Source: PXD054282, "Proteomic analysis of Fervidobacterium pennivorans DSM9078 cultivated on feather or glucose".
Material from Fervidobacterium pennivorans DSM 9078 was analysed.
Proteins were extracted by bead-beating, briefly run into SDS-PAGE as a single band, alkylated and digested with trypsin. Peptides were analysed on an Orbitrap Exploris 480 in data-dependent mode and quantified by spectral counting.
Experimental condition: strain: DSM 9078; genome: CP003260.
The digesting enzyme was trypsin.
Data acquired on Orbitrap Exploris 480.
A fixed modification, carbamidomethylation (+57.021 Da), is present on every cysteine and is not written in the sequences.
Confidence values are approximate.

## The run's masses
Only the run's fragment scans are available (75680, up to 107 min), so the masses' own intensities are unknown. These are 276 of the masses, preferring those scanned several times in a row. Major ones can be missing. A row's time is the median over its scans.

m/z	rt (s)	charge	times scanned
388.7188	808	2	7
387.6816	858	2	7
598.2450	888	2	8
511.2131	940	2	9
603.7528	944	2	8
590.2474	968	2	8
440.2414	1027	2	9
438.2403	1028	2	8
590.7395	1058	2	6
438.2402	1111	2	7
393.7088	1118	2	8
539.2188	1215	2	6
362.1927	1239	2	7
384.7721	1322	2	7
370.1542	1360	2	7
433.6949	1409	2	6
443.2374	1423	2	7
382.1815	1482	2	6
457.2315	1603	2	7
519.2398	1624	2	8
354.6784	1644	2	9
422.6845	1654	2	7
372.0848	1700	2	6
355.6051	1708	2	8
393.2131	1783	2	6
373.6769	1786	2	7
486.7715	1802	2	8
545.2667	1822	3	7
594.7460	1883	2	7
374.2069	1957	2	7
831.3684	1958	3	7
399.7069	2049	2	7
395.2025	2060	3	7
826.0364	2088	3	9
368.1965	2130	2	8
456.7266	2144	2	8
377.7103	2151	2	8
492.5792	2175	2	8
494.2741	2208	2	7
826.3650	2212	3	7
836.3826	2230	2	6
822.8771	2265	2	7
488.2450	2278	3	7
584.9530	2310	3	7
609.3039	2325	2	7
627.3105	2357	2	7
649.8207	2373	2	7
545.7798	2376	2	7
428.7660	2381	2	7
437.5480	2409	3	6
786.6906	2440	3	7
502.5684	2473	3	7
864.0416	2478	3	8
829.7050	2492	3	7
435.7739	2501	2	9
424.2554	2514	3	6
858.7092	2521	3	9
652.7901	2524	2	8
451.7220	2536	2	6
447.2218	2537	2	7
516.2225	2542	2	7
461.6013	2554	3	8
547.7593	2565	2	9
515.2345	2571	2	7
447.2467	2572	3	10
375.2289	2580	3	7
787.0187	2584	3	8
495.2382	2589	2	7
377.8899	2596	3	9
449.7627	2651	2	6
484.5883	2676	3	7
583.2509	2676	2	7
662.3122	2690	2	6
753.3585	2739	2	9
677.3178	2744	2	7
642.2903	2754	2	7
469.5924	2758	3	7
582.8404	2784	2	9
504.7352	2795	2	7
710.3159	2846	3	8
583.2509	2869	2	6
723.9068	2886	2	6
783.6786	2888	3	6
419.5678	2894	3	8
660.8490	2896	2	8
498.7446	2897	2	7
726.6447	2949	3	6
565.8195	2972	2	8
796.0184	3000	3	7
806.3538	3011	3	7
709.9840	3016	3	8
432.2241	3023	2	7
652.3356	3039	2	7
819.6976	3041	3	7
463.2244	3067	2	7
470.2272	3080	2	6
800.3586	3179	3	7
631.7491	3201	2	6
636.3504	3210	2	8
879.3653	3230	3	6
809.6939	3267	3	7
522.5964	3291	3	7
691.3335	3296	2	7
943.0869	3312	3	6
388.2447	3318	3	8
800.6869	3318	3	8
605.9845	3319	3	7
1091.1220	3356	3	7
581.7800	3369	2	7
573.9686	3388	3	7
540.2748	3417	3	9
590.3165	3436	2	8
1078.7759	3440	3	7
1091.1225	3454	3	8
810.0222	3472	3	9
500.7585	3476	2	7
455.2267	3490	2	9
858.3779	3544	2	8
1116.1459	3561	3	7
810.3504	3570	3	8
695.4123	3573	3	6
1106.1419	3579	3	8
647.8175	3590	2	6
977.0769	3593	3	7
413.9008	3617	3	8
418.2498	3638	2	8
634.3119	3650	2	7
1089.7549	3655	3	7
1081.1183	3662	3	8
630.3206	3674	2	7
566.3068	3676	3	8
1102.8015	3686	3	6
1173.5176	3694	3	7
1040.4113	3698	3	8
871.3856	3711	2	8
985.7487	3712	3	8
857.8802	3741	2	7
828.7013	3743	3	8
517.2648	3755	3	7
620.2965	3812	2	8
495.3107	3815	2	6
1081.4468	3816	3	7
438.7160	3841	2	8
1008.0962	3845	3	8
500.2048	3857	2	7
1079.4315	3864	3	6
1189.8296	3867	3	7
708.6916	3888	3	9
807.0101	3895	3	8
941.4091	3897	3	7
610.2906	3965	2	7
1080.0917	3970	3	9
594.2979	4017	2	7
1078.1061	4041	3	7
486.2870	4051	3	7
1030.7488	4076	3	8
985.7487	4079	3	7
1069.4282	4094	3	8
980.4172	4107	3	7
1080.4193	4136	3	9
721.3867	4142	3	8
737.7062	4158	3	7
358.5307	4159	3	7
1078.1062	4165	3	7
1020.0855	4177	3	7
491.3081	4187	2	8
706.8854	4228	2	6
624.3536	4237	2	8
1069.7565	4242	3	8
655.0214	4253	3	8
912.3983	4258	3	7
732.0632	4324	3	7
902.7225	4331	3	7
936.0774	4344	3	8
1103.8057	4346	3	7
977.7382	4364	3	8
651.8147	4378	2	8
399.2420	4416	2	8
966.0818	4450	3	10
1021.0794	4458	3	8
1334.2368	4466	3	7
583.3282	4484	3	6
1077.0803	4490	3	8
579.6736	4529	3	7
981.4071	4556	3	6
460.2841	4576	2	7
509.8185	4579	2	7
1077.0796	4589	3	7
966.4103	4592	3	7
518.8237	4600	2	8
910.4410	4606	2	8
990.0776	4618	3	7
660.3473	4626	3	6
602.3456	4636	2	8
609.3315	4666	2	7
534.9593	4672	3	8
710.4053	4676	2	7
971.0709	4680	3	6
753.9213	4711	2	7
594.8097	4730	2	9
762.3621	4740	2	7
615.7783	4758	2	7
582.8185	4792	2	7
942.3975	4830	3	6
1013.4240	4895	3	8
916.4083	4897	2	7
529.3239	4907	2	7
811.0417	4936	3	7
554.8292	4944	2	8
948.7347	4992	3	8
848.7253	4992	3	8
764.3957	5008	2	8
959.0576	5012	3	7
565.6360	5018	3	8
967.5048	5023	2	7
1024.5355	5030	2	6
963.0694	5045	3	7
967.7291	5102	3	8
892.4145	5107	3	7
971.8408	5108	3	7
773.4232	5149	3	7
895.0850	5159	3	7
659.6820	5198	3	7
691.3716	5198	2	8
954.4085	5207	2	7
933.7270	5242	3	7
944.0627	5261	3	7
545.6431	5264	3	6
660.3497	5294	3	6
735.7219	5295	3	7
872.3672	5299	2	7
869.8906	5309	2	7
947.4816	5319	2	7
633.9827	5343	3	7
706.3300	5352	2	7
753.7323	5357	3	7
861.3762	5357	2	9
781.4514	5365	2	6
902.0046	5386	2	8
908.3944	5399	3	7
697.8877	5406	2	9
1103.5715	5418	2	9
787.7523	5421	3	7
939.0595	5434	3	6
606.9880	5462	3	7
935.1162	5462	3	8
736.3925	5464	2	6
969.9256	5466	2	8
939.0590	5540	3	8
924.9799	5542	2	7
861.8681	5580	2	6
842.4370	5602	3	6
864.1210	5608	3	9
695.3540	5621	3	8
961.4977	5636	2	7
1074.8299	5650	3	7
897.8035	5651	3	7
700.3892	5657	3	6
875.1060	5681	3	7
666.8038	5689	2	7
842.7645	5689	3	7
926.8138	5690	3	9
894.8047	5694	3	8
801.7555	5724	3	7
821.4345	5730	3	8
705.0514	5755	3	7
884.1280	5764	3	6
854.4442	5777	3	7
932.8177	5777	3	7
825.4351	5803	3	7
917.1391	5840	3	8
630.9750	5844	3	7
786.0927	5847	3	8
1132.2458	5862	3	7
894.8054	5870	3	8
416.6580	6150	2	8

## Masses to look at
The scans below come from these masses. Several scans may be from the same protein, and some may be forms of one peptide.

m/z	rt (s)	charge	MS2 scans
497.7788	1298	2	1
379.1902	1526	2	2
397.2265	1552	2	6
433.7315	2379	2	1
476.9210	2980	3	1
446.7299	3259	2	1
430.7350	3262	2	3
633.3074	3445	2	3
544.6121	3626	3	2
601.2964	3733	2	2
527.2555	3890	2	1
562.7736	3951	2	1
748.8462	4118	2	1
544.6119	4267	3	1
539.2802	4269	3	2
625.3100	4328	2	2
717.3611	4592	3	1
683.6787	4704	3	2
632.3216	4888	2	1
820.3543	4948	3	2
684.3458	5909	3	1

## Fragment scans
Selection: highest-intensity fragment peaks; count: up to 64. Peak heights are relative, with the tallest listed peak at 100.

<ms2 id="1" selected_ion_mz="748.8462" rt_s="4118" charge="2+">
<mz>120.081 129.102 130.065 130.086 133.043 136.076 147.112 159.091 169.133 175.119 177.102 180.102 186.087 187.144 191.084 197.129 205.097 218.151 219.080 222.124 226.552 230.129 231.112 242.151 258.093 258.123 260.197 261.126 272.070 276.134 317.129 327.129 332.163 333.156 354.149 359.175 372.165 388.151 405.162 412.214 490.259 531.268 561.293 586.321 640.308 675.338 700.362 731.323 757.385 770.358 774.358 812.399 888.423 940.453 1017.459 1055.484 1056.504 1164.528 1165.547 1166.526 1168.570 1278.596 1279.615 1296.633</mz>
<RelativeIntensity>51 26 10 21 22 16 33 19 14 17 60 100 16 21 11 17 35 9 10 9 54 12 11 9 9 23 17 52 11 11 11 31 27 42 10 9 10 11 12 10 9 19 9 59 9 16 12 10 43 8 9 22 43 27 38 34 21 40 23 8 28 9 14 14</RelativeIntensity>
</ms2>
Peak assignments: 147.112 -> y1; 260.197 -> y2; 586.321 -> y5; 700.362 -> y6; 757.385 -> y7; 888.423 -> y8; 1017.459 -> y9; 1164.528 -> y10; 205.097 -> b2; 333.156 -> b3; 129.102 -> y1-H2O; 130.086 -> y1-NH3; 177.102 -> a2; 327.129 -> int. PND; 120.081 -> immonium F
What it could be:
- GFQFEMGNPNDIK: 0.99
Protein: Beta-glucosidase/6-phospho-beta-glucosidase/beta-galactosidase (Ferpe_1843, H9UEF1)

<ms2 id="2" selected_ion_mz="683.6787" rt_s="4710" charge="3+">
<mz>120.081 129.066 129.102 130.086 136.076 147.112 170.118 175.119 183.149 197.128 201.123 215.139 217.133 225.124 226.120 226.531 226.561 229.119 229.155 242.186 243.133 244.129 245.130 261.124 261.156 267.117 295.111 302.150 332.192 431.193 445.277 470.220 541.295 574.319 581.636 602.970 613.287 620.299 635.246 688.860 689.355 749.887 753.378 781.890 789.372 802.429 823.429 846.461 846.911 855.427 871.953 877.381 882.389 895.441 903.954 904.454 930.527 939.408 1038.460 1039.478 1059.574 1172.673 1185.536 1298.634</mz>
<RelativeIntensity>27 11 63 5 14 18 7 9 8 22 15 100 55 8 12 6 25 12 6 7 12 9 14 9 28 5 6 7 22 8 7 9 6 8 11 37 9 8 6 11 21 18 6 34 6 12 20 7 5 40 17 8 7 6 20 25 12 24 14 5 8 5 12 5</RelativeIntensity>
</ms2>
Peak assignments: 147.112 -> y1; 261.156 -> y2; 332.192 -> y3; 445.277 -> y4; 574.319 -> y5; 689.355 -> y6; 802.429 -> y7; 930.527 -> y8; 1059.574 -> y9; 1172.673 -> y10; 688.860 -> y12++; 753.378 -> y13++; 781.890 -> y14++; 855.427 -> y15++; 903.954 -> y16++; 602.970 -> y16+++; 243.133 -> b2; 877.381 -> b8; 129.102 -> y1-H2O; 130.086 -> y1-NH3; 244.129 -> y2-NH3; 749.887 -> y14-CH4SO++; 823.429 -> y15-CH4SO++; 846.911 -> y15-NH3++; 871.953 -> y16-CH4SO++; 895.441 -> y16-NH3++; 225.124 -> b2-H2O; 215.139 -> a2; 201.123 -> int. LD-CO; 217.133 -> int. PF-CO; 229.119 -> int. LD; 242.186 -> int. KL; 245.130 -> int. PF; 302.150 -> int. PFG; 431.193 -> int. PFGE; 635.246 -> int. PFGEGM[Oxidation]; 120.081 -> immonium F; 904.454 -> y16++ isotope
What it could be:
- EIPFGEGM[Oxidation]LEKLDEIANK: 0.99
Protein: Beta-glucosidase/6-phospho-beta-glucosidase/beta-galactosidase (Ferpe_1843, H9UEF1)

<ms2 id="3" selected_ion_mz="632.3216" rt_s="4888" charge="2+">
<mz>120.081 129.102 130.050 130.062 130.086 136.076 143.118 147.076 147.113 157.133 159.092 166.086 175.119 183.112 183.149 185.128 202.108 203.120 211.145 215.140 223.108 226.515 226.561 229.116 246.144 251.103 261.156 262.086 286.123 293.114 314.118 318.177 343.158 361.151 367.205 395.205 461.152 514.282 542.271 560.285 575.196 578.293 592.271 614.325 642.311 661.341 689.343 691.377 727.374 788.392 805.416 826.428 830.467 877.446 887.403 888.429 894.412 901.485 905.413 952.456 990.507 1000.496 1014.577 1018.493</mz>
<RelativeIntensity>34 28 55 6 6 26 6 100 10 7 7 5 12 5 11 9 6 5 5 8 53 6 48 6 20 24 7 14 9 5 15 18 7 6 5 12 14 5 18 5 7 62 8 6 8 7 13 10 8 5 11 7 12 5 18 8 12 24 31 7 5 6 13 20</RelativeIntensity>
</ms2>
Peak assignments: 147.076 -> y1; 246.144 -> y2; 560.285 -> y9++; 395.205 -> b4; 542.271 -> b5; 689.343 -> b6; 905.413 -> b8; 1018.493 -> b9; 130.050 -> y1-NH3; 229.116 -> y2-NH3; 887.403 -> b8-H2O; 1000.496 -> b9-H2O; 367.205 -> a4; 661.341 -> a6; 990.507 -> a9; 120.081 -> immonium F
What it could be:
- GSIHFFSELVQ: 0.99
Protein: Hypoxanthine phosphoribosyltransferase (Ferpe_2046, H9UF00)

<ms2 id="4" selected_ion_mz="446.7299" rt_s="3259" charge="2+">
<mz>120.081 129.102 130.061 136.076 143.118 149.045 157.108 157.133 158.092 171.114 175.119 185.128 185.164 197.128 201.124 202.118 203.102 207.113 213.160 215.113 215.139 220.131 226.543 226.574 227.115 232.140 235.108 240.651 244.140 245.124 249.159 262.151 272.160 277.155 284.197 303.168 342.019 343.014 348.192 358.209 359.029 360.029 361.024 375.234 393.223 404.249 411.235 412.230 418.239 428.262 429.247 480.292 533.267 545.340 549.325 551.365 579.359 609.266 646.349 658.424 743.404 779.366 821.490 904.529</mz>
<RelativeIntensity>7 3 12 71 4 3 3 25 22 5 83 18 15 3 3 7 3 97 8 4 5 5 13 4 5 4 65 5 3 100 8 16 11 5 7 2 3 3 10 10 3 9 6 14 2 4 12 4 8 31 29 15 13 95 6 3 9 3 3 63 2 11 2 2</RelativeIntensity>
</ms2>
Peak assignments: 175.119 -> y1; 262.151 -> y2; 609.266 -> y4; 779.366 -> y6; 171.114 -> b2; 284.197 -> b3; 157.108 -> y1-H2O; 158.092 -> y1-NH3; 244.140 -> y2-H2O; 245.124 -> y2-NH3; 143.118 -> a2
What it could be:
- IGIEW[Dioxidation]SR: 0.90
Protein: Beta-glucosidase/6-phospho-beta-glucosidase/beta-galactosidase (Ferpe_1843, H9UEF1)

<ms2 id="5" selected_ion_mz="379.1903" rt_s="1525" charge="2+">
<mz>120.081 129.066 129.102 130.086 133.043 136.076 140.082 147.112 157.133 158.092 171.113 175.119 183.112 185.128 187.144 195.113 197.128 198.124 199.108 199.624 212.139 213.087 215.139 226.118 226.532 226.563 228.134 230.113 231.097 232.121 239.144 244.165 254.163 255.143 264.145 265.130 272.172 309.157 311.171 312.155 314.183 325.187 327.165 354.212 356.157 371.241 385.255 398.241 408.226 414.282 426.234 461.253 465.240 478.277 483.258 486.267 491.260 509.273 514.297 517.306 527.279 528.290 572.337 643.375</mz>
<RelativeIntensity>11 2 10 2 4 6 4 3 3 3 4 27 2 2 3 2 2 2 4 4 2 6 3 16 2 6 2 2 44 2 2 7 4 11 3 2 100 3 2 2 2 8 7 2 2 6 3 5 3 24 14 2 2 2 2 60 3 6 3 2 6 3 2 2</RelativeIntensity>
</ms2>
Peak assignments: 231.097 -> y2; 199.108 -> b2; 327.165 -> b3; 426.234 -> b4; 527.279 -> b5; 213.087 -> y2-H2O; 309.157 -> b3-H2O; 408.226 -> b4-H2O; 509.273 -> b5-H2O; 171.113 -> a2; 398.241 -> a4
What it could be:
- TPQVTPD: 0.90
Protein: Hypoxanthine phosphoribosyltransferase (Ferpe_2046, H9UF00)

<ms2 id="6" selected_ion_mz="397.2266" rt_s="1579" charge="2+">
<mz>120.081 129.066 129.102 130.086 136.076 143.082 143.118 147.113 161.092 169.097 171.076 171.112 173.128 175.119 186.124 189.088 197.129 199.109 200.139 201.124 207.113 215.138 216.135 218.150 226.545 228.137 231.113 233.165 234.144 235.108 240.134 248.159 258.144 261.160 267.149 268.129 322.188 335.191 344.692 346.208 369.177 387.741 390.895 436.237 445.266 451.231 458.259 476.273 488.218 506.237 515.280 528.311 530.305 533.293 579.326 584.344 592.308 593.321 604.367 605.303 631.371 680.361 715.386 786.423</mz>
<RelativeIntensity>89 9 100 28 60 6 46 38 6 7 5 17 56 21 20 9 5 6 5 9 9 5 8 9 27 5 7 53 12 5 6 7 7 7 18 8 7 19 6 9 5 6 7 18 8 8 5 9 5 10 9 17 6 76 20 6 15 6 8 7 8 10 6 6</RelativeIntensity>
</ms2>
Peak assignments: 147.113 -> y1; 248.159 -> y2; 335.191 -> y3; 436.237 -> y4; 533.293 -> y5; 267.149 -> y5++; 680.361 -> y6; 261.160 -> b2; 129.102 -> y1-H2O; 130.086 -> y1-NH3; 515.280 -> y5-H2O; 258.144 -> y5-H2O++; 233.165 -> a2; 120.081 -> immonium F
What it could be:
- IFPTSTK: 0.99
Protein: Beta-glucosidase/6-phospho-beta-glucosidase/beta-galactosidase (Ferpe_1843, H9UEF1)

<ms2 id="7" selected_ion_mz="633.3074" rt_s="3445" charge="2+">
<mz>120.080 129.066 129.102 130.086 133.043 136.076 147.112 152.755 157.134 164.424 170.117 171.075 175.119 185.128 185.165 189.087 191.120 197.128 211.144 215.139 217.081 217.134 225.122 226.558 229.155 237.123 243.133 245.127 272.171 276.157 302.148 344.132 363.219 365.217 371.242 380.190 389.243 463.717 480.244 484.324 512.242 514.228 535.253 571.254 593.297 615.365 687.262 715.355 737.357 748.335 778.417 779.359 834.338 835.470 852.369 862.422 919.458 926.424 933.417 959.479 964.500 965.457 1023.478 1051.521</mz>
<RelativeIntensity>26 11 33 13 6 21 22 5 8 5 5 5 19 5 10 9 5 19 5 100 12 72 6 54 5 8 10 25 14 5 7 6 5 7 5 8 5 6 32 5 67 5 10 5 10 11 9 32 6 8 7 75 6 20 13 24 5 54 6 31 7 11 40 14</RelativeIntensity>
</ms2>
Compared with scan 2, the neutral mass is about 783.41 Da lighter. The peaks in common include that scan's b2 and y1. Shifted by that mass, divided by the ion's charge: that scan's y9 to 276.157 (y2 here), y15++ to 463.717 (y8++ here), y16++ to 512.242 (y9++ here).
Peak assignments: 147.112 -> y1; 276.157 -> y2; 389.243 -> y3; 593.297 -> y5; 779.359 -> y7; 926.424 -> y8; 463.717 -> y8++; 1023.478 -> y9; 512.242 -> y9++; 243.133 -> b2; 129.102 -> y1-H2O; 130.086 -> y1-NH3; 715.355 -> y7-CH4SO; 862.422 -> y8-CH4SO; 959.479 -> y9-CH4SO; 480.244 -> y9-CH4SO++; 225.122 -> b2-H2O; 215.139 -> a2; 302.148 -> int. PFG; 120.080 -> immonium F
What it could be:
- EIPFGEGM[Oxidation]LEK: 0.99
Protein: Beta-glucosidase/6-phospho-beta-glucosidase/beta-galactosidase (Ferpe_1843, H9UEF1)
Looks chimeric with: TDSEGYMLVPR, 2+, precursor 634.30. Ions: 175.119 -> y1; 217.081 -> b2; 272.171 -> y2; 371.242 -> y3; 484.324 -> y4; 615.365 -> y5; 1051.521 -> y9

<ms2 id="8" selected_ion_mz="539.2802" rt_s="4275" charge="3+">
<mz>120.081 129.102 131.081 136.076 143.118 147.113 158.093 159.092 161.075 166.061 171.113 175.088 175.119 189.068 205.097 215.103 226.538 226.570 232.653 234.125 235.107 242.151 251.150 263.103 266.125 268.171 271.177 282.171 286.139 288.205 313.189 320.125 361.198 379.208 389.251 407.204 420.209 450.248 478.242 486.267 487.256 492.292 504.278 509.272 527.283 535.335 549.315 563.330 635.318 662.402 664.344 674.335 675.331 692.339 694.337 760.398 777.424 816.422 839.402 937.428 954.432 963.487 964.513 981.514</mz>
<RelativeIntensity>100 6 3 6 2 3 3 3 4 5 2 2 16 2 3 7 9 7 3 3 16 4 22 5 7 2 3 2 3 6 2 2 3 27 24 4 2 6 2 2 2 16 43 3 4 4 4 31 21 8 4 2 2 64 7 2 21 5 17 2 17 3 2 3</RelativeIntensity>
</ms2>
Peak assignments: 175.119 -> y1; 288.205 -> y2; 389.251 -> y3; 504.278 -> y4; 635.318 -> y5; 692.339 -> y6; 839.402 -> y7; 420.209 -> y7++; 954.432 -> y8; 251.150 -> b2; 379.208 -> b3; 492.292 -> b4; 563.330 -> b5; 282.171 -> b5++; 662.402 -> b6; 777.424 -> b7; 981.514 -> b9; 158.093 -> y1-NH3; 271.177 -> y2-NH3; 486.267 -> y4-H2O; 487.256 -> y4-NH3; 674.335 -> y6-H2O; 361.198 -> b3-H2O; 760.398 -> b7-NH3; 535.335 -> a5; 143.118 -> int. AV-CO; 161.075 -> int. GM-CO; 171.113 -> int. AV; 189.068 -> int. GM; 205.097 -> int. FG; 215.103 -> int. VD; 235.107 -> int. DF-CO; 242.151 -> int. QL; 263.103 -> int. DF; 266.125 -> int. HQ; 286.139 -> int. AVD; 313.189 -> int. QLA; 320.125 -> int. DFG; 450.248 -> int. HQLA; 120.081 -> immonium F
What it could be:
- IHQLAVDFGMDTLR: 0.99
Protein: Beta-glucosidase/6-phospho-beta-glucosidase/beta-galactosidase (Ferpe_1843, H9UEF1)

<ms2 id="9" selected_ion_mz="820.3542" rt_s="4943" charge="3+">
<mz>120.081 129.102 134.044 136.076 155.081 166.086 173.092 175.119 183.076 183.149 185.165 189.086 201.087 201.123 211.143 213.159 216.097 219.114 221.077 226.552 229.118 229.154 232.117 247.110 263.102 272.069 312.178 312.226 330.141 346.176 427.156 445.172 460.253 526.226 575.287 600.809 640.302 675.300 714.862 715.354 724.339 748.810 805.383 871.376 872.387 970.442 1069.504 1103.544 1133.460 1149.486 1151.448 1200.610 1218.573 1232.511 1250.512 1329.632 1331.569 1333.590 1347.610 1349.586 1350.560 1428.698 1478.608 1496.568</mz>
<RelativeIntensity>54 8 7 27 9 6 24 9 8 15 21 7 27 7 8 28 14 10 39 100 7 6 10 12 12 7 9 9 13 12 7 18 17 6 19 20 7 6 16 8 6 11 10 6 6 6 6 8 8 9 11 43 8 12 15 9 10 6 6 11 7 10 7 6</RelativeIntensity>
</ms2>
Peak assignments: nothing assigned
What it could be: none found

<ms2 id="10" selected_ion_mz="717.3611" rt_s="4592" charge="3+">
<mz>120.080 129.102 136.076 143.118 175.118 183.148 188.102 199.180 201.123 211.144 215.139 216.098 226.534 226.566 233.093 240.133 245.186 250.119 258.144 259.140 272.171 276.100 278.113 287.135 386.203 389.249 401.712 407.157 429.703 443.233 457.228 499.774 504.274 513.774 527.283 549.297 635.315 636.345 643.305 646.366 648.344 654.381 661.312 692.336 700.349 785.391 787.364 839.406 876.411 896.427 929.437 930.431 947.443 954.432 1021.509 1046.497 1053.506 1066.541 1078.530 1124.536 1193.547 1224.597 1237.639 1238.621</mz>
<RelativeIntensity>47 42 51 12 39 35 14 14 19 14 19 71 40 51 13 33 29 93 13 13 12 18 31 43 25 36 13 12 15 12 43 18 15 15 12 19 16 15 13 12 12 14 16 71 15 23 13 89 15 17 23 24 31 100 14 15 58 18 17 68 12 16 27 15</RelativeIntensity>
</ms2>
Against scan 8, this peptide measures about 534.24 Da heavier. Recurring here: scan 8's y1, y3, y4, y5, y6, y7 and y8. Shifted by that mass, divided by the ion's charge: scan 8's b2 to 785.391 (b6 here), b5++ to 549.297 (b9++ here).
Peak assignments: 175.118 -> y1; 389.249 -> y3; 504.274 -> y4; 635.315 -> y5; 692.336 -> y6; 839.406 -> y7; 954.432 -> y8; 1053.506 -> y9; 1124.536 -> y10; 278.113 -> b2; 407.157 -> b3; 785.391 -> b6; 457.228 -> b7++; 513.774 -> b8++; 549.297 -> b9++; 896.427 -> b7-NH3; 250.119 -> a2; 215.139 -> int. TL; 240.133 -> int. EK-H2O; 258.144 -> int. EK; 120.080 -> immonium F; 136.076 -> immonium Y
What it could be:
- NYEKIHQLAVDFGMDTLR: 0.99
Protein: Beta-glucosidase/6-phospho-beta-glucosidase/beta-galactosidase (Ferpe_1843, H9UEF1)

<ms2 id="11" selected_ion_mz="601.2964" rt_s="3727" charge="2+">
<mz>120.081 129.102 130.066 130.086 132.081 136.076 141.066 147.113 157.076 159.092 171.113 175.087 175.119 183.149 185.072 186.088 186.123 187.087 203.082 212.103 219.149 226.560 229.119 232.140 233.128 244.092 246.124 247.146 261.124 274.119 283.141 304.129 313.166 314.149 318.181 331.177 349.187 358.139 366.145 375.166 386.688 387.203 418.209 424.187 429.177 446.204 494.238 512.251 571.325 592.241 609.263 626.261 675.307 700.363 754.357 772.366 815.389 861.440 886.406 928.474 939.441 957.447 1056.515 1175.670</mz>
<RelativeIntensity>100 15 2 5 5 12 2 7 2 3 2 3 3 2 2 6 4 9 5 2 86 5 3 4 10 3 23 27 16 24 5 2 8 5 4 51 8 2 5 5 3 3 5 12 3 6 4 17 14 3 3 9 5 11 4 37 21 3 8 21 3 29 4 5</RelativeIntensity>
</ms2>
Peak assignments: 175.119 -> y1; 232.140 -> y2; 571.325 -> y5; 700.363 -> y6; 815.389 -> y7; 928.474 -> y8; 274.119 -> b2; 387.203 -> b3; 246.124 -> a2; 159.092 -> immonium W
What it could be:
- SWIDEPIEGR: 0.99
Protein: Hypoxanthine phosphoribosyltransferase (Ferpe_2046, H9UF00)

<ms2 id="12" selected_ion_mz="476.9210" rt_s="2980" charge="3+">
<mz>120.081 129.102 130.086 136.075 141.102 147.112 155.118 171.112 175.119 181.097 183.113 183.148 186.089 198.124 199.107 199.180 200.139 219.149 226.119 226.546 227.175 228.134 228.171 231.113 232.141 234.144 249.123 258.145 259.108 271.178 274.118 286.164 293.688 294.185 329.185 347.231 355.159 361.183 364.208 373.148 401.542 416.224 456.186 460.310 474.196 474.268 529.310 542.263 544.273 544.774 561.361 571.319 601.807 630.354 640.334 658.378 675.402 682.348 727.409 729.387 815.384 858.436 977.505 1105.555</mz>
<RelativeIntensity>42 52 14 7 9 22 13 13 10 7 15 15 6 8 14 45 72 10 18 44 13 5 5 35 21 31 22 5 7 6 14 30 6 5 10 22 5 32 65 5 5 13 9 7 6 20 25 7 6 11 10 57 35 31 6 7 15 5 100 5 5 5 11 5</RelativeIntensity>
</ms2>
Against scan 11, the neutral mass is about 227.16 Da heavier. The peaks in common include scan 11's y1, y2, y5 and y7.
Peak assignments: 175.119 -> y1; 232.141 -> y2; 361.183 -> y3; 181.097 -> y3++; 474.268 -> y4; 571.319 -> y5; 286.164 -> y5++; 815.384 -> y7; 228.171 -> b2; 729.387 -> b6; 858.436 -> b7; 682.348 -> y6-H2O
What it could be:
- VKSWIDEPIEGR: 0.99
Protein: Hypoxanthine phosphoribosyltransferase (Ferpe_2046, H9UF00)
Looks chimeric with: EFNTILSK, 2+, precursor 476.26. Ions: 147.112 -> y1; 234.144 -> y2; 347.231 -> y3; 460.310 -> y4; 561.361 -> y5; 675.402 -> y6

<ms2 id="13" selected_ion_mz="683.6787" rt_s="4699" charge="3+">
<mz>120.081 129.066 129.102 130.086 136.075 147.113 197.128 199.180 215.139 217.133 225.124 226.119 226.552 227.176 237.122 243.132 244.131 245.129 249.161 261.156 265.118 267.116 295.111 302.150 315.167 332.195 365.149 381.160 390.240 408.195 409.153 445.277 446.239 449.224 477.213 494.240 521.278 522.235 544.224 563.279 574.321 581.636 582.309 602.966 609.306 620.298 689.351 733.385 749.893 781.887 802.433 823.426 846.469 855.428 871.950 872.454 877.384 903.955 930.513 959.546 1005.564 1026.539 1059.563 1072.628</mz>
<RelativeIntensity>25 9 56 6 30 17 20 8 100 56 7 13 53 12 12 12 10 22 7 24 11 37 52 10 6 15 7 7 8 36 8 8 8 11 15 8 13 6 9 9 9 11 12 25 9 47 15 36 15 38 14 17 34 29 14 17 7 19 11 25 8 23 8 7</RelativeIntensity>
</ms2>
Same precursor as scan 2 and at about the same time. The peaks in common include that scan's y5, y6, y7, y8, y9, y14++, y15++ and y16++.
Peak assignments: 147.113 -> y1; 261.156 -> y2; 332.195 -> y3; 445.277 -> y4; 574.321 -> y5; 689.351 -> y6; 802.433 -> y7; 930.513 -> y8; 1059.563 -> y9; 781.887 -> y14++; 855.428 -> y15++; 903.955 -> y16++; 243.132 -> b2; 877.384 -> b8; 129.102 -> y1-H2O; 130.086 -> y1-NH3; 244.131 -> y2-NH3; 315.167 -> y3-NH3; 521.278 -> y9-H2O++; 749.893 -> y14-CH4SO++; 823.426 -> y15-CH4SO++; 871.950 -> y16-CH4SO++; 225.124 -> b2-H2O; 215.139 -> a2; 302.150 -> int. PFG; 120.081 -> immonium F; 872.454 -> y16-CH4SO++ isotope
What it could be:
- EIPFGEGM[Oxidation]LEKLDEIANK: 0.99
Protein: Beta-glucosidase/6-phospho-beta-glucosidase/beta-galactosidase (Ferpe_1843, H9UEF1)
Looks chimeric with: MYIILIGGGTGSGK, 2+, precursor 683.87. Ions: 295.111 -> b2; 408.195 -> b3; 563.279 -> y7; 620.298 -> y8; 733.385 -> y9; 846.469 -> y10

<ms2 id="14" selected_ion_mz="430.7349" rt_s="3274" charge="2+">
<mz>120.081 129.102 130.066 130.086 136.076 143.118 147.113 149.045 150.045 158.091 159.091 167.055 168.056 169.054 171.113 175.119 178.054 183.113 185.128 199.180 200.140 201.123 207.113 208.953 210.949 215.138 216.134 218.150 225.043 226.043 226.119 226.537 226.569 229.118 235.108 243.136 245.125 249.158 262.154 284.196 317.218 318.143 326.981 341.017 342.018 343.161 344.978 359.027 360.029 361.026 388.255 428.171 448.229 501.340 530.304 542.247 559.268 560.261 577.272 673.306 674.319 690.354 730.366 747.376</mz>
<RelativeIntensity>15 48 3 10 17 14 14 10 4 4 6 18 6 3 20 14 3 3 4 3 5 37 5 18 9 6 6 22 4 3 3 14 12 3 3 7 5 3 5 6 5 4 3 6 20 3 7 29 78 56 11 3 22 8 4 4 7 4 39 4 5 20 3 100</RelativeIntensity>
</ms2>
Against scan 4, this peptide measures about 31.99 Da lighter. Shared peaks include that scan's b2, b3, y1 and y2. Moved by the same mass: scan 4's y4 to 577.272, y6 to 747.376.
Peak assignments: 175.119 -> y1; 262.154 -> y2; 448.229 -> y3; 577.272 -> y4; 690.354 -> y5; 747.376 -> y6; 171.113 -> b2; 284.196 -> b3; 158.091 -> y1-NH3; 245.125 -> y2-NH3; 143.118 -> a2; 159.091 -> immonium W
What it could be:
- IGIEWSR: 0.99
Protein: Beta-glucosidase/6-phospho-beta-glucosidase/beta-galactosidase (Ferpe_1843, H9UEF1)

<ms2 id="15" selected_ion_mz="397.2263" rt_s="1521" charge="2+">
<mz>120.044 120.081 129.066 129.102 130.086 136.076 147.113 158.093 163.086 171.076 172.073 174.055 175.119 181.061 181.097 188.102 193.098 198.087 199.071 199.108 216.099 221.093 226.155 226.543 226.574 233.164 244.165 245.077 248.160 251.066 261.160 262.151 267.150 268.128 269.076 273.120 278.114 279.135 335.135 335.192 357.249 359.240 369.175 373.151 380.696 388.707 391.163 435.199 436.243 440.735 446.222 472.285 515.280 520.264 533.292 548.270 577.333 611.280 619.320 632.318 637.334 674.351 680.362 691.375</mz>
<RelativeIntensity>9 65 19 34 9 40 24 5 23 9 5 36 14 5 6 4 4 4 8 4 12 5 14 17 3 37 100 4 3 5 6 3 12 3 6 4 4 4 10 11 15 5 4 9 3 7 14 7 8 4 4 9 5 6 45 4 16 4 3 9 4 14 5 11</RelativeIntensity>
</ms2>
Same precursor as scan 6. The peaks in common include that scan's b2, y1, y2, y3, y4, y5, y5++ and y6.
Peak assignments: 147.113 -> y1; 248.160 -> y2; 335.192 -> y3; 436.243 -> y4; 533.292 -> y5; 267.150 -> y5++; 680.362 -> y6; 261.160 -> b2; 129.102 -> y1-H2O; 130.086 -> y1-NH3; 515.280 -> y5-H2O; 233.164 -> a2; 120.081 -> immonium F
What it could be:
- IFPTSTK: 0.99
Protein: Beta-glucosidase/6-phospho-beta-glucosidase/beta-galactosidase (Ferpe_1843, H9UEF1)

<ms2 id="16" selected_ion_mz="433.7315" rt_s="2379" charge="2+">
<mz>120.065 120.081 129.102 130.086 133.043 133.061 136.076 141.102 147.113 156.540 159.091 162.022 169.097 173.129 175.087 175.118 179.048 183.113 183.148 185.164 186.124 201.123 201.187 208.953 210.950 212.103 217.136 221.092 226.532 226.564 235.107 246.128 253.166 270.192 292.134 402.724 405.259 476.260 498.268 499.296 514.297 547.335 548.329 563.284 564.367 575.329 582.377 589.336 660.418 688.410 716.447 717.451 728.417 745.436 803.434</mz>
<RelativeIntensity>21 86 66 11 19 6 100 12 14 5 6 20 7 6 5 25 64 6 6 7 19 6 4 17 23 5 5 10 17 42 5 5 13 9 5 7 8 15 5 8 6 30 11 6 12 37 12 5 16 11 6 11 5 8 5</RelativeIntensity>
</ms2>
Peak assignments: 179.048 -> y1; 292.134 -> y2; 476.260 -> b4; 575.329 -> b5; 688.410 -> b6; 547.335 -> a5; 660.418 -> a6; 133.043 -> immonium C(cam); 136.076 -> immonium Y
What it could be:
- GRVYVIC: 0.80
Protein: Large ribosomal subunit protein bL36 (rpmJ, H9UD73), if the peptide is right

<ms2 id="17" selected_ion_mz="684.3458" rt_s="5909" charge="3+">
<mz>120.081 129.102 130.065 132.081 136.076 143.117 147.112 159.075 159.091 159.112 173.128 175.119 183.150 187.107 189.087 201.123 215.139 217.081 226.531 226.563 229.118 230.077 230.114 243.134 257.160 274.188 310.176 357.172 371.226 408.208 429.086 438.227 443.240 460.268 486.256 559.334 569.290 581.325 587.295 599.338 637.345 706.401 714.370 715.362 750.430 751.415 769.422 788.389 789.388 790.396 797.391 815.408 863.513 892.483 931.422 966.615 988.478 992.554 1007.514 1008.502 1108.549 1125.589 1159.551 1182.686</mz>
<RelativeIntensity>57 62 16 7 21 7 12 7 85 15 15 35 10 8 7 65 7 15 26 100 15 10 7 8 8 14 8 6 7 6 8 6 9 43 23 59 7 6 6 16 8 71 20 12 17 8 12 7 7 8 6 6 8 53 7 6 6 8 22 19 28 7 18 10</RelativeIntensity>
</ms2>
Peak assignments: 175.119 -> y1; 274.188 -> y2; 460.268 -> y3; 559.334 -> y4; 706.401 -> y5; 892.483 -> y6; 1007.514 -> y7; 1108.549 -> y8; 229.118 -> b2; 486.256 -> b4; 599.338 -> b5; 714.370 -> b6; 815.408 -> b7; 408.208 -> b7++; 1159.551 -> b10; 257.160 -> y2-NH3; 443.240 -> y3-NH3; 438.227 -> y6-NH3++; 581.325 -> b5-H2O; 797.391 -> b7-H2O; 201.123 -> a2; 189.087 -> int. DT-CO; 215.139 -> int. EL-CO; 217.081 -> int. DT; 230.114 -> int. TQ; 243.134 -> int. EL; 371.226 -> int. IKE; 120.081 -> immonium F; 159.091 -> immonium W
What it could be:
- DIKELDTQTDWFVWVR: 0.99
Protein: Beta-glucosidase/6-phospho-beta-glucosidase/beta-galactosidase (Ferpe_1843, H9UEF1)

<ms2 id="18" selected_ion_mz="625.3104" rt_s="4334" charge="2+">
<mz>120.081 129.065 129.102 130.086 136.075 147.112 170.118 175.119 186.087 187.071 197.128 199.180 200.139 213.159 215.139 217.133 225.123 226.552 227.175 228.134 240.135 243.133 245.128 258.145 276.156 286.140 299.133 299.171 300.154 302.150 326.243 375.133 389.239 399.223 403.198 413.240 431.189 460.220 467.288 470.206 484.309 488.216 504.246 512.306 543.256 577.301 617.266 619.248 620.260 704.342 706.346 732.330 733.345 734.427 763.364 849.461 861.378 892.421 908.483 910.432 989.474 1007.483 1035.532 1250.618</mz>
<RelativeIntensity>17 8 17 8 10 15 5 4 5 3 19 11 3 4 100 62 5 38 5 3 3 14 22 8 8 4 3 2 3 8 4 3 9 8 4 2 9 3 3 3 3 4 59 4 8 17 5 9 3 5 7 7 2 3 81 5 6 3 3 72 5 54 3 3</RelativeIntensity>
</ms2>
Against scan 7, the neutral mass is about 15.99 Da lighter. Shared peaks include scan 7's b2, y1, y2 and y3. Shifted by that mass, divided by the ion's charge: scan 7's y5 to 577.301, y7 to 763.364, y8 to 910.432, y9 to 1007.483, y9++ to 504.246.
Peak assignments: 147.112 -> y1; 276.156 -> y2; 389.239 -> y3; 577.301 -> y5; 706.346 -> y6; 763.364 -> y7; 910.432 -> y8; 1007.483 -> y9; 504.246 -> y9++; 243.133 -> b2; 861.378 -> b8; 129.102 -> y1-H2O; 130.086 -> y1-NH3; 258.145 -> y2-H2O; 892.421 -> y8-H2O; 989.474 -> y9-H2O; 225.123 -> b2-H2O; 215.139 -> a2; 187.071 -> int. GE; 217.133 -> int. PF-CO; 245.128 -> int. PF; 302.150 -> int. PFG; 375.133 -> int. GEGM; 431.189 -> int. PFGE; 488.216 -> int. PFGEG; 120.081 -> immonium F
What it could be:
- EIPFGEGMLEK: 0.99
Protein: Beta-glucosidase/6-phospho-beta-glucosidase/beta-galactosidase (Ferpe_1843, H9UEF1)
Looks chimeric with: IIGQITTNWDFNVAKR, 3+, precursor 626.01. Ions: 175.119 -> y1; 227.175 -> b2; 734.427 -> y6; 849.461 -> y7; 1035.532 -> y8; 1250.618 -> y10

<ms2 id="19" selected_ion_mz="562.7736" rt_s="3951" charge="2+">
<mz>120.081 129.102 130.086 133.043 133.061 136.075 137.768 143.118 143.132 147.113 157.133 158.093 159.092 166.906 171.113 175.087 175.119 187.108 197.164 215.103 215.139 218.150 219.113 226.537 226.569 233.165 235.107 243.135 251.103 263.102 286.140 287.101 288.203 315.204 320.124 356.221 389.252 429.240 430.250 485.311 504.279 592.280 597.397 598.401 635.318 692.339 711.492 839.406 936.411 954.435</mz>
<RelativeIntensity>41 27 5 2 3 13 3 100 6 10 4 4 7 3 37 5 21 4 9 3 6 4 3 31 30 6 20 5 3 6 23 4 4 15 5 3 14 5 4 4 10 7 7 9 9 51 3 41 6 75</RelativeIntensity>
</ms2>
Against scan 8, the neutral mass is about 491.29 Da lighter. The peaks in common include that scan's y1, y2, y3, y4, y5, y6, y7 and y8. Moved by the same mass: scan 8's b6 to 171.113 (b2 here), b7 to 286.140 (b3 here).
Peak assignments: 175.119 -> y1; 288.203 -> y2; 389.252 -> y3; 504.279 -> y4; 635.318 -> y5; 692.339 -> y6; 839.406 -> y7; 954.435 -> y8; 171.113 -> b2; 286.140 -> b3; 158.093 -> y1-NH3; 143.118 -> a2; 187.108 -> int. VD-CO; 215.103 -> int. VD; 215.139 -> int. TL; 235.107 -> int. DF-CO; 263.102 -> int. DF; 320.124 -> int. DFG; 120.081 -> immonium F
What it could be:
- AVDFGMDTLR: 0.99
Protein: Beta-glucosidase/6-phospho-beta-glucosidase/beta-galactosidase (Ferpe_1843, H9UEF1)

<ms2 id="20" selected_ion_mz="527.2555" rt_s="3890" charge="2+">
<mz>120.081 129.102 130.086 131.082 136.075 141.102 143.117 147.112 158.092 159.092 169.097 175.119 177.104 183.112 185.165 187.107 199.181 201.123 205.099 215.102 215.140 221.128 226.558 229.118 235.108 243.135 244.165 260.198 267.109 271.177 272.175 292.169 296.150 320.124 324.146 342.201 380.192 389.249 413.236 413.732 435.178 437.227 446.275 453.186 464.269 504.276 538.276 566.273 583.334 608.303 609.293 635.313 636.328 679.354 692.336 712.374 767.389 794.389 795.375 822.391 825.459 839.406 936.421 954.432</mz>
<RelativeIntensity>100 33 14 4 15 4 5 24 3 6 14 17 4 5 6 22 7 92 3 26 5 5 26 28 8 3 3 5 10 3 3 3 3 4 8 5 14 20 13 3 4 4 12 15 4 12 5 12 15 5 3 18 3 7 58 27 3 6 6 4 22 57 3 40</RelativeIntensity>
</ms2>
Compared with scan 19, the neutral mass is about 71.04 Da lighter. Shared peaks include that scan's y1, y3, y4, y5, y6, y7 and y8. Shifted by that mass: scan 19's b3 to 215.102 (b2 here).
Peak assignments: 175.119 -> y1; 389.249 -> y3; 504.276 -> y4; 635.313 -> y5; 692.336 -> y6; 839.406 -> y7; 954.432 -> y8; 215.102 -> b2; 158.092 -> y1-NH3; 271.177 -> y2-NH3; 936.421 -> y8-H2O; 187.107 -> a2; 205.099 -> int. FG; 215.140 -> int. TL; 320.124 -> int. DFG; 120.081 -> immonium F
What it could be:
- VDFGMDTLR: 0.99
Protein: Beta-glucosidase/6-phospho-beta-glucosidase/beta-galactosidase (Ferpe_1843, H9UEF1)

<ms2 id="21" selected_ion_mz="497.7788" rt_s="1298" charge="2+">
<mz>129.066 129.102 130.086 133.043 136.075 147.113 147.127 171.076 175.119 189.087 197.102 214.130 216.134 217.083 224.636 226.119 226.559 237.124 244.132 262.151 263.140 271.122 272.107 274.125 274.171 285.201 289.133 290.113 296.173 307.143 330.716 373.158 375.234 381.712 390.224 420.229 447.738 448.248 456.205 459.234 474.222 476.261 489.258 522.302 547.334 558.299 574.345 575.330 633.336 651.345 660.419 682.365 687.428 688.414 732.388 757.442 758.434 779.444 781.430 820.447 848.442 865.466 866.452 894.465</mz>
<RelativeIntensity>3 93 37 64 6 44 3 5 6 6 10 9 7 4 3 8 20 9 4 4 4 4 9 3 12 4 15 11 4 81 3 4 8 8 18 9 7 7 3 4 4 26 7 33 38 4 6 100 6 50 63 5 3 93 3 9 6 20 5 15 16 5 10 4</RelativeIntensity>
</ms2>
Peak assignments: 147.113 -> y1; 307.143 -> y2; 420.229 -> y3; 682.365 -> y5; 781.430 -> y6; 214.130 -> b2; 476.261 -> b4; 575.330 -> b5; 688.414 -> b6; 848.442 -> b7; 129.102 -> y1-H2O; 130.086 -> y1-NH3; 289.133 -> y2-H2O; 290.113 -> y2-NH3; 197.102 -> b2-NH3; 296.173 -> b3-NH3; 459.234 -> b4-NH3; 558.299 -> b5-NH3; 285.201 -> a3; 547.334 -> a5; 660.419 -> a6; 820.447 -> a7; 263.140 -> int. VY; 133.043 -> immonium C(cam); 136.075 -> immonium Y
What it could be:
- GRVYVICK: 0.99
Protein: Large ribosomal subunit protein bL36 (rpmJ, H9UD73)
Looks chimeric with: TDKEFLSR, 2+, precursor 498.26. Ions: 175.119 -> y1; 217.083 -> b2; 262.151 -> y2; 375.234 -> y3; 474.222 -> b4; 522.302 -> y4; 651.345 -> y5; 779.444 -> y6; 894.465 -> y7

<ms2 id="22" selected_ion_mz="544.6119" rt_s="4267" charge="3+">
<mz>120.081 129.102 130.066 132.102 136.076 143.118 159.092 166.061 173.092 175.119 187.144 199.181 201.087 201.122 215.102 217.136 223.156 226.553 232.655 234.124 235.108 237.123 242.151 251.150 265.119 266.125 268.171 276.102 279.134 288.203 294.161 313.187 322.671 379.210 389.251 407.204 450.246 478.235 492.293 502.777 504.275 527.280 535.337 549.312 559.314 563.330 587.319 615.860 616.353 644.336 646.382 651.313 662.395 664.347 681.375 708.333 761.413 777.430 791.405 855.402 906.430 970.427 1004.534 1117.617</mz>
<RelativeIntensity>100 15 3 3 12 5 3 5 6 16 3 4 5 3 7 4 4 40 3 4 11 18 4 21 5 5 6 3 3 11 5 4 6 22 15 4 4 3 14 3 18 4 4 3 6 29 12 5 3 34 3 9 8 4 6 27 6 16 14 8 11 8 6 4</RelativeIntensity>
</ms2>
Compared with scan 8, this peptide measures about 16.00 Da heavier. Recurring here: scan 8's b4, b5, b6, b7, y1, y2, y3 and y4. Shifted by that mass: scan 8's y5 to 651.313, y6 to 708.333, y7 to 855.402, y8 to 970.427.
Peak assignments: 175.119 -> y1; 288.203 -> y2; 389.251 -> y3; 504.275 -> y4; 651.313 -> y5; 708.333 -> y6; 855.402 -> y7; 970.427 -> y8; 251.150 -> b2; 379.210 -> b3; 492.293 -> b4; 563.330 -> b5; 662.395 -> b6; 777.430 -> b7; 587.319 -> y5-CH4SO; 644.336 -> y6-CH4SO; 791.405 -> y7-CH4SO; 906.430 -> y8-CH4SO; 223.156 -> a2; 535.337 -> a5; 215.102 -> int. VD; 242.151 -> int. QL; 266.125 -> int. HQ; 313.187 -> int. QLA; 450.246 -> int. HQLA; 120.081 -> immonium F
What it could be:
- IHQLAVDFGM[Oxidation]DTLR: 0.99
Protein: Beta-glucosidase/6-phospho-beta-glucosidase/beta-galactosidase (Ferpe_1843, H9UEF1)

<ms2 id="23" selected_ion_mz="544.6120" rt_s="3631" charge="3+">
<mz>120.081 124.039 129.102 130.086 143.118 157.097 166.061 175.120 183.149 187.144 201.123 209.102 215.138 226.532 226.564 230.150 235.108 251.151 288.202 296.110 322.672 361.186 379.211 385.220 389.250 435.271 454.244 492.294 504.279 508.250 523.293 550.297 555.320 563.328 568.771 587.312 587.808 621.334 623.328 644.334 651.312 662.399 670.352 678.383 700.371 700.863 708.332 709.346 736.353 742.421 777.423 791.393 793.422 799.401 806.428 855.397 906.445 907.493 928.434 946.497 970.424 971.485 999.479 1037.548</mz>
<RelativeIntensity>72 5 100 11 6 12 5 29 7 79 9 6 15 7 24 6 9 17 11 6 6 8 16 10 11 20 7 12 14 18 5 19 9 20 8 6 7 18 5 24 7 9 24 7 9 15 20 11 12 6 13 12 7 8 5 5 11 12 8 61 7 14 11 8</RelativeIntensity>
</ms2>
Same precursor as scan 22, but 11 min earlier. The peaks in common include that scan's y1, y2, y3, y4, y5, y6, y7 and y8.
Peak assignments: 175.120 -> y1; 288.202 -> y2; 389.250 -> y3; 504.279 -> y4; 651.312 -> y5; 708.332 -> y6; 855.397 -> y7; 970.424 -> y8; 251.151 -> b2; 379.211 -> b3; 492.294 -> b4; 563.328 -> b5; 662.399 -> b6; 777.423 -> b7; 587.312 -> y5-CH4SO; 644.334 -> y6-CH4SO; 454.244 -> b8-NH3++; 120.081 -> immonium F
What it could be:
- IHQLAVDFGM[Oxidation]DTLR: 0.99
Protein: Beta-glucosidase/6-phospho-beta-glucosidase/beta-galactosidase (Ferpe_1843, H9UEF1)

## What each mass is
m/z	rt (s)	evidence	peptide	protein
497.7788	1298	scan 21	GRVYVICK	rpmJ
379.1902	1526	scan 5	TPQVTPD	Hypoxanthine phosphoribosyltransferase (H9UF00)
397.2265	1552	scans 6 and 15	IFPTSTK	Beta-glucosidase/6-phospho-beta-glucosidase/beta-galactosidase (H9UEF1)
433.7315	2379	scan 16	GRVYVIC (uncertain)	rpmJ, if the peptide is right
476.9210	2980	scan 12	VKSWIDEPIEGR	Hypoxanthine phosphoribosyltransferase (H9UF00)
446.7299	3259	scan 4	IGIEW[Dioxidation]SR	Beta-glucosidase/6-phospho-beta-glucosidase/beta-galactosidase (H9UEF1)
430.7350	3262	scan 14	IGIEWSR	Beta-glucosidase/6-phospho-beta-glucosidase/beta-galactosidase (H9UEF1)
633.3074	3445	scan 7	EIPFGEGM[Oxidation]LEK	Beta-glucosidase/6-phospho-beta-glucosidase/beta-galactosidase (H9UEF1)
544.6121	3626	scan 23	IHQLAVDFGM[Oxidation]DTLR	Beta-glucosidase/6-phospho-beta-glucosidase/beta-galactosidase (H9UEF1)
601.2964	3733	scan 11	SWIDEPIEGR	Hypoxanthine phosphoribosyltransferase (H9UF00)
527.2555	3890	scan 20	VDFGMDTLR	Beta-glucosidase/6-phospho-beta-glucosidase/beta-galactosidase (H9UEF1)
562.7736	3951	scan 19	AVDFGMDTLR	Beta-glucosidase/6-phospho-beta-glucosidase/beta-galactosidase (H9UEF1)
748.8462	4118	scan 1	GFQFEMGNPNDIK	Beta-glucosidase/6-phospho-beta-glucosidase/beta-galactosidase (H9UEF1)
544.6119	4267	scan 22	IHQLAVDFGM[Oxidation]DTLR	Beta-glucosidase/6-phospho-beta-glucosidase/beta-galactosidase (H9UEF1)
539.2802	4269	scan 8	IHQLAVDFGMDTLR	Beta-glucosidase/6-phospho-beta-glucosidase/beta-galactosidase (H9UEF1)
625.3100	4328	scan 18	EIPFGEGMLEK	Beta-glucosidase/6-phospho-beta-glucosidase/beta-galactosidase (H9UEF1)
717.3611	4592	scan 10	NYEKIHQLAVDFGMDTLR	Beta-glucosidase/6-phospho-beta-glucosidase/beta-galactosidase (H9UEF1)
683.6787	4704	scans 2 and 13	EIPFGEGM[Oxidation]LEKLDEIANK	Beta-glucosidase/6-phospho-beta-glucosidase/beta-galactosidase (H9UEF1)
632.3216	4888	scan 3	GSIHFFSELVQ	Hypoxanthine phosphoribosyltransferase (H9UF00)
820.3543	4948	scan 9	no label	-
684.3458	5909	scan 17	DIKELDTQTDWFVWVR	Beta-glucosidase/6-phospho-beta-glucosidase/beta-galactosidase (H9UEF1)

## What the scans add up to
- Scans 1, 2, 4, 6, 7, 8, 10, 13, 14, 15, 17, 18, 19, 20, 22 and 23: 10 peptides of Beta-glucosidase/6-phospho-beta-glucosidase/beta-galactosidase (Ferpe_1843, H9UEF1). These scans cover residues 14-39 and 63-112 of its 465 residues.
- Scans 3, 5, 11 and 12: 4 peptides of Hypoxanthine phosphoribosyltransferase (Ferpe_2046, H9UF00). These scans cover residues 41-51, 78-89 and 131-137 of its 173 residues.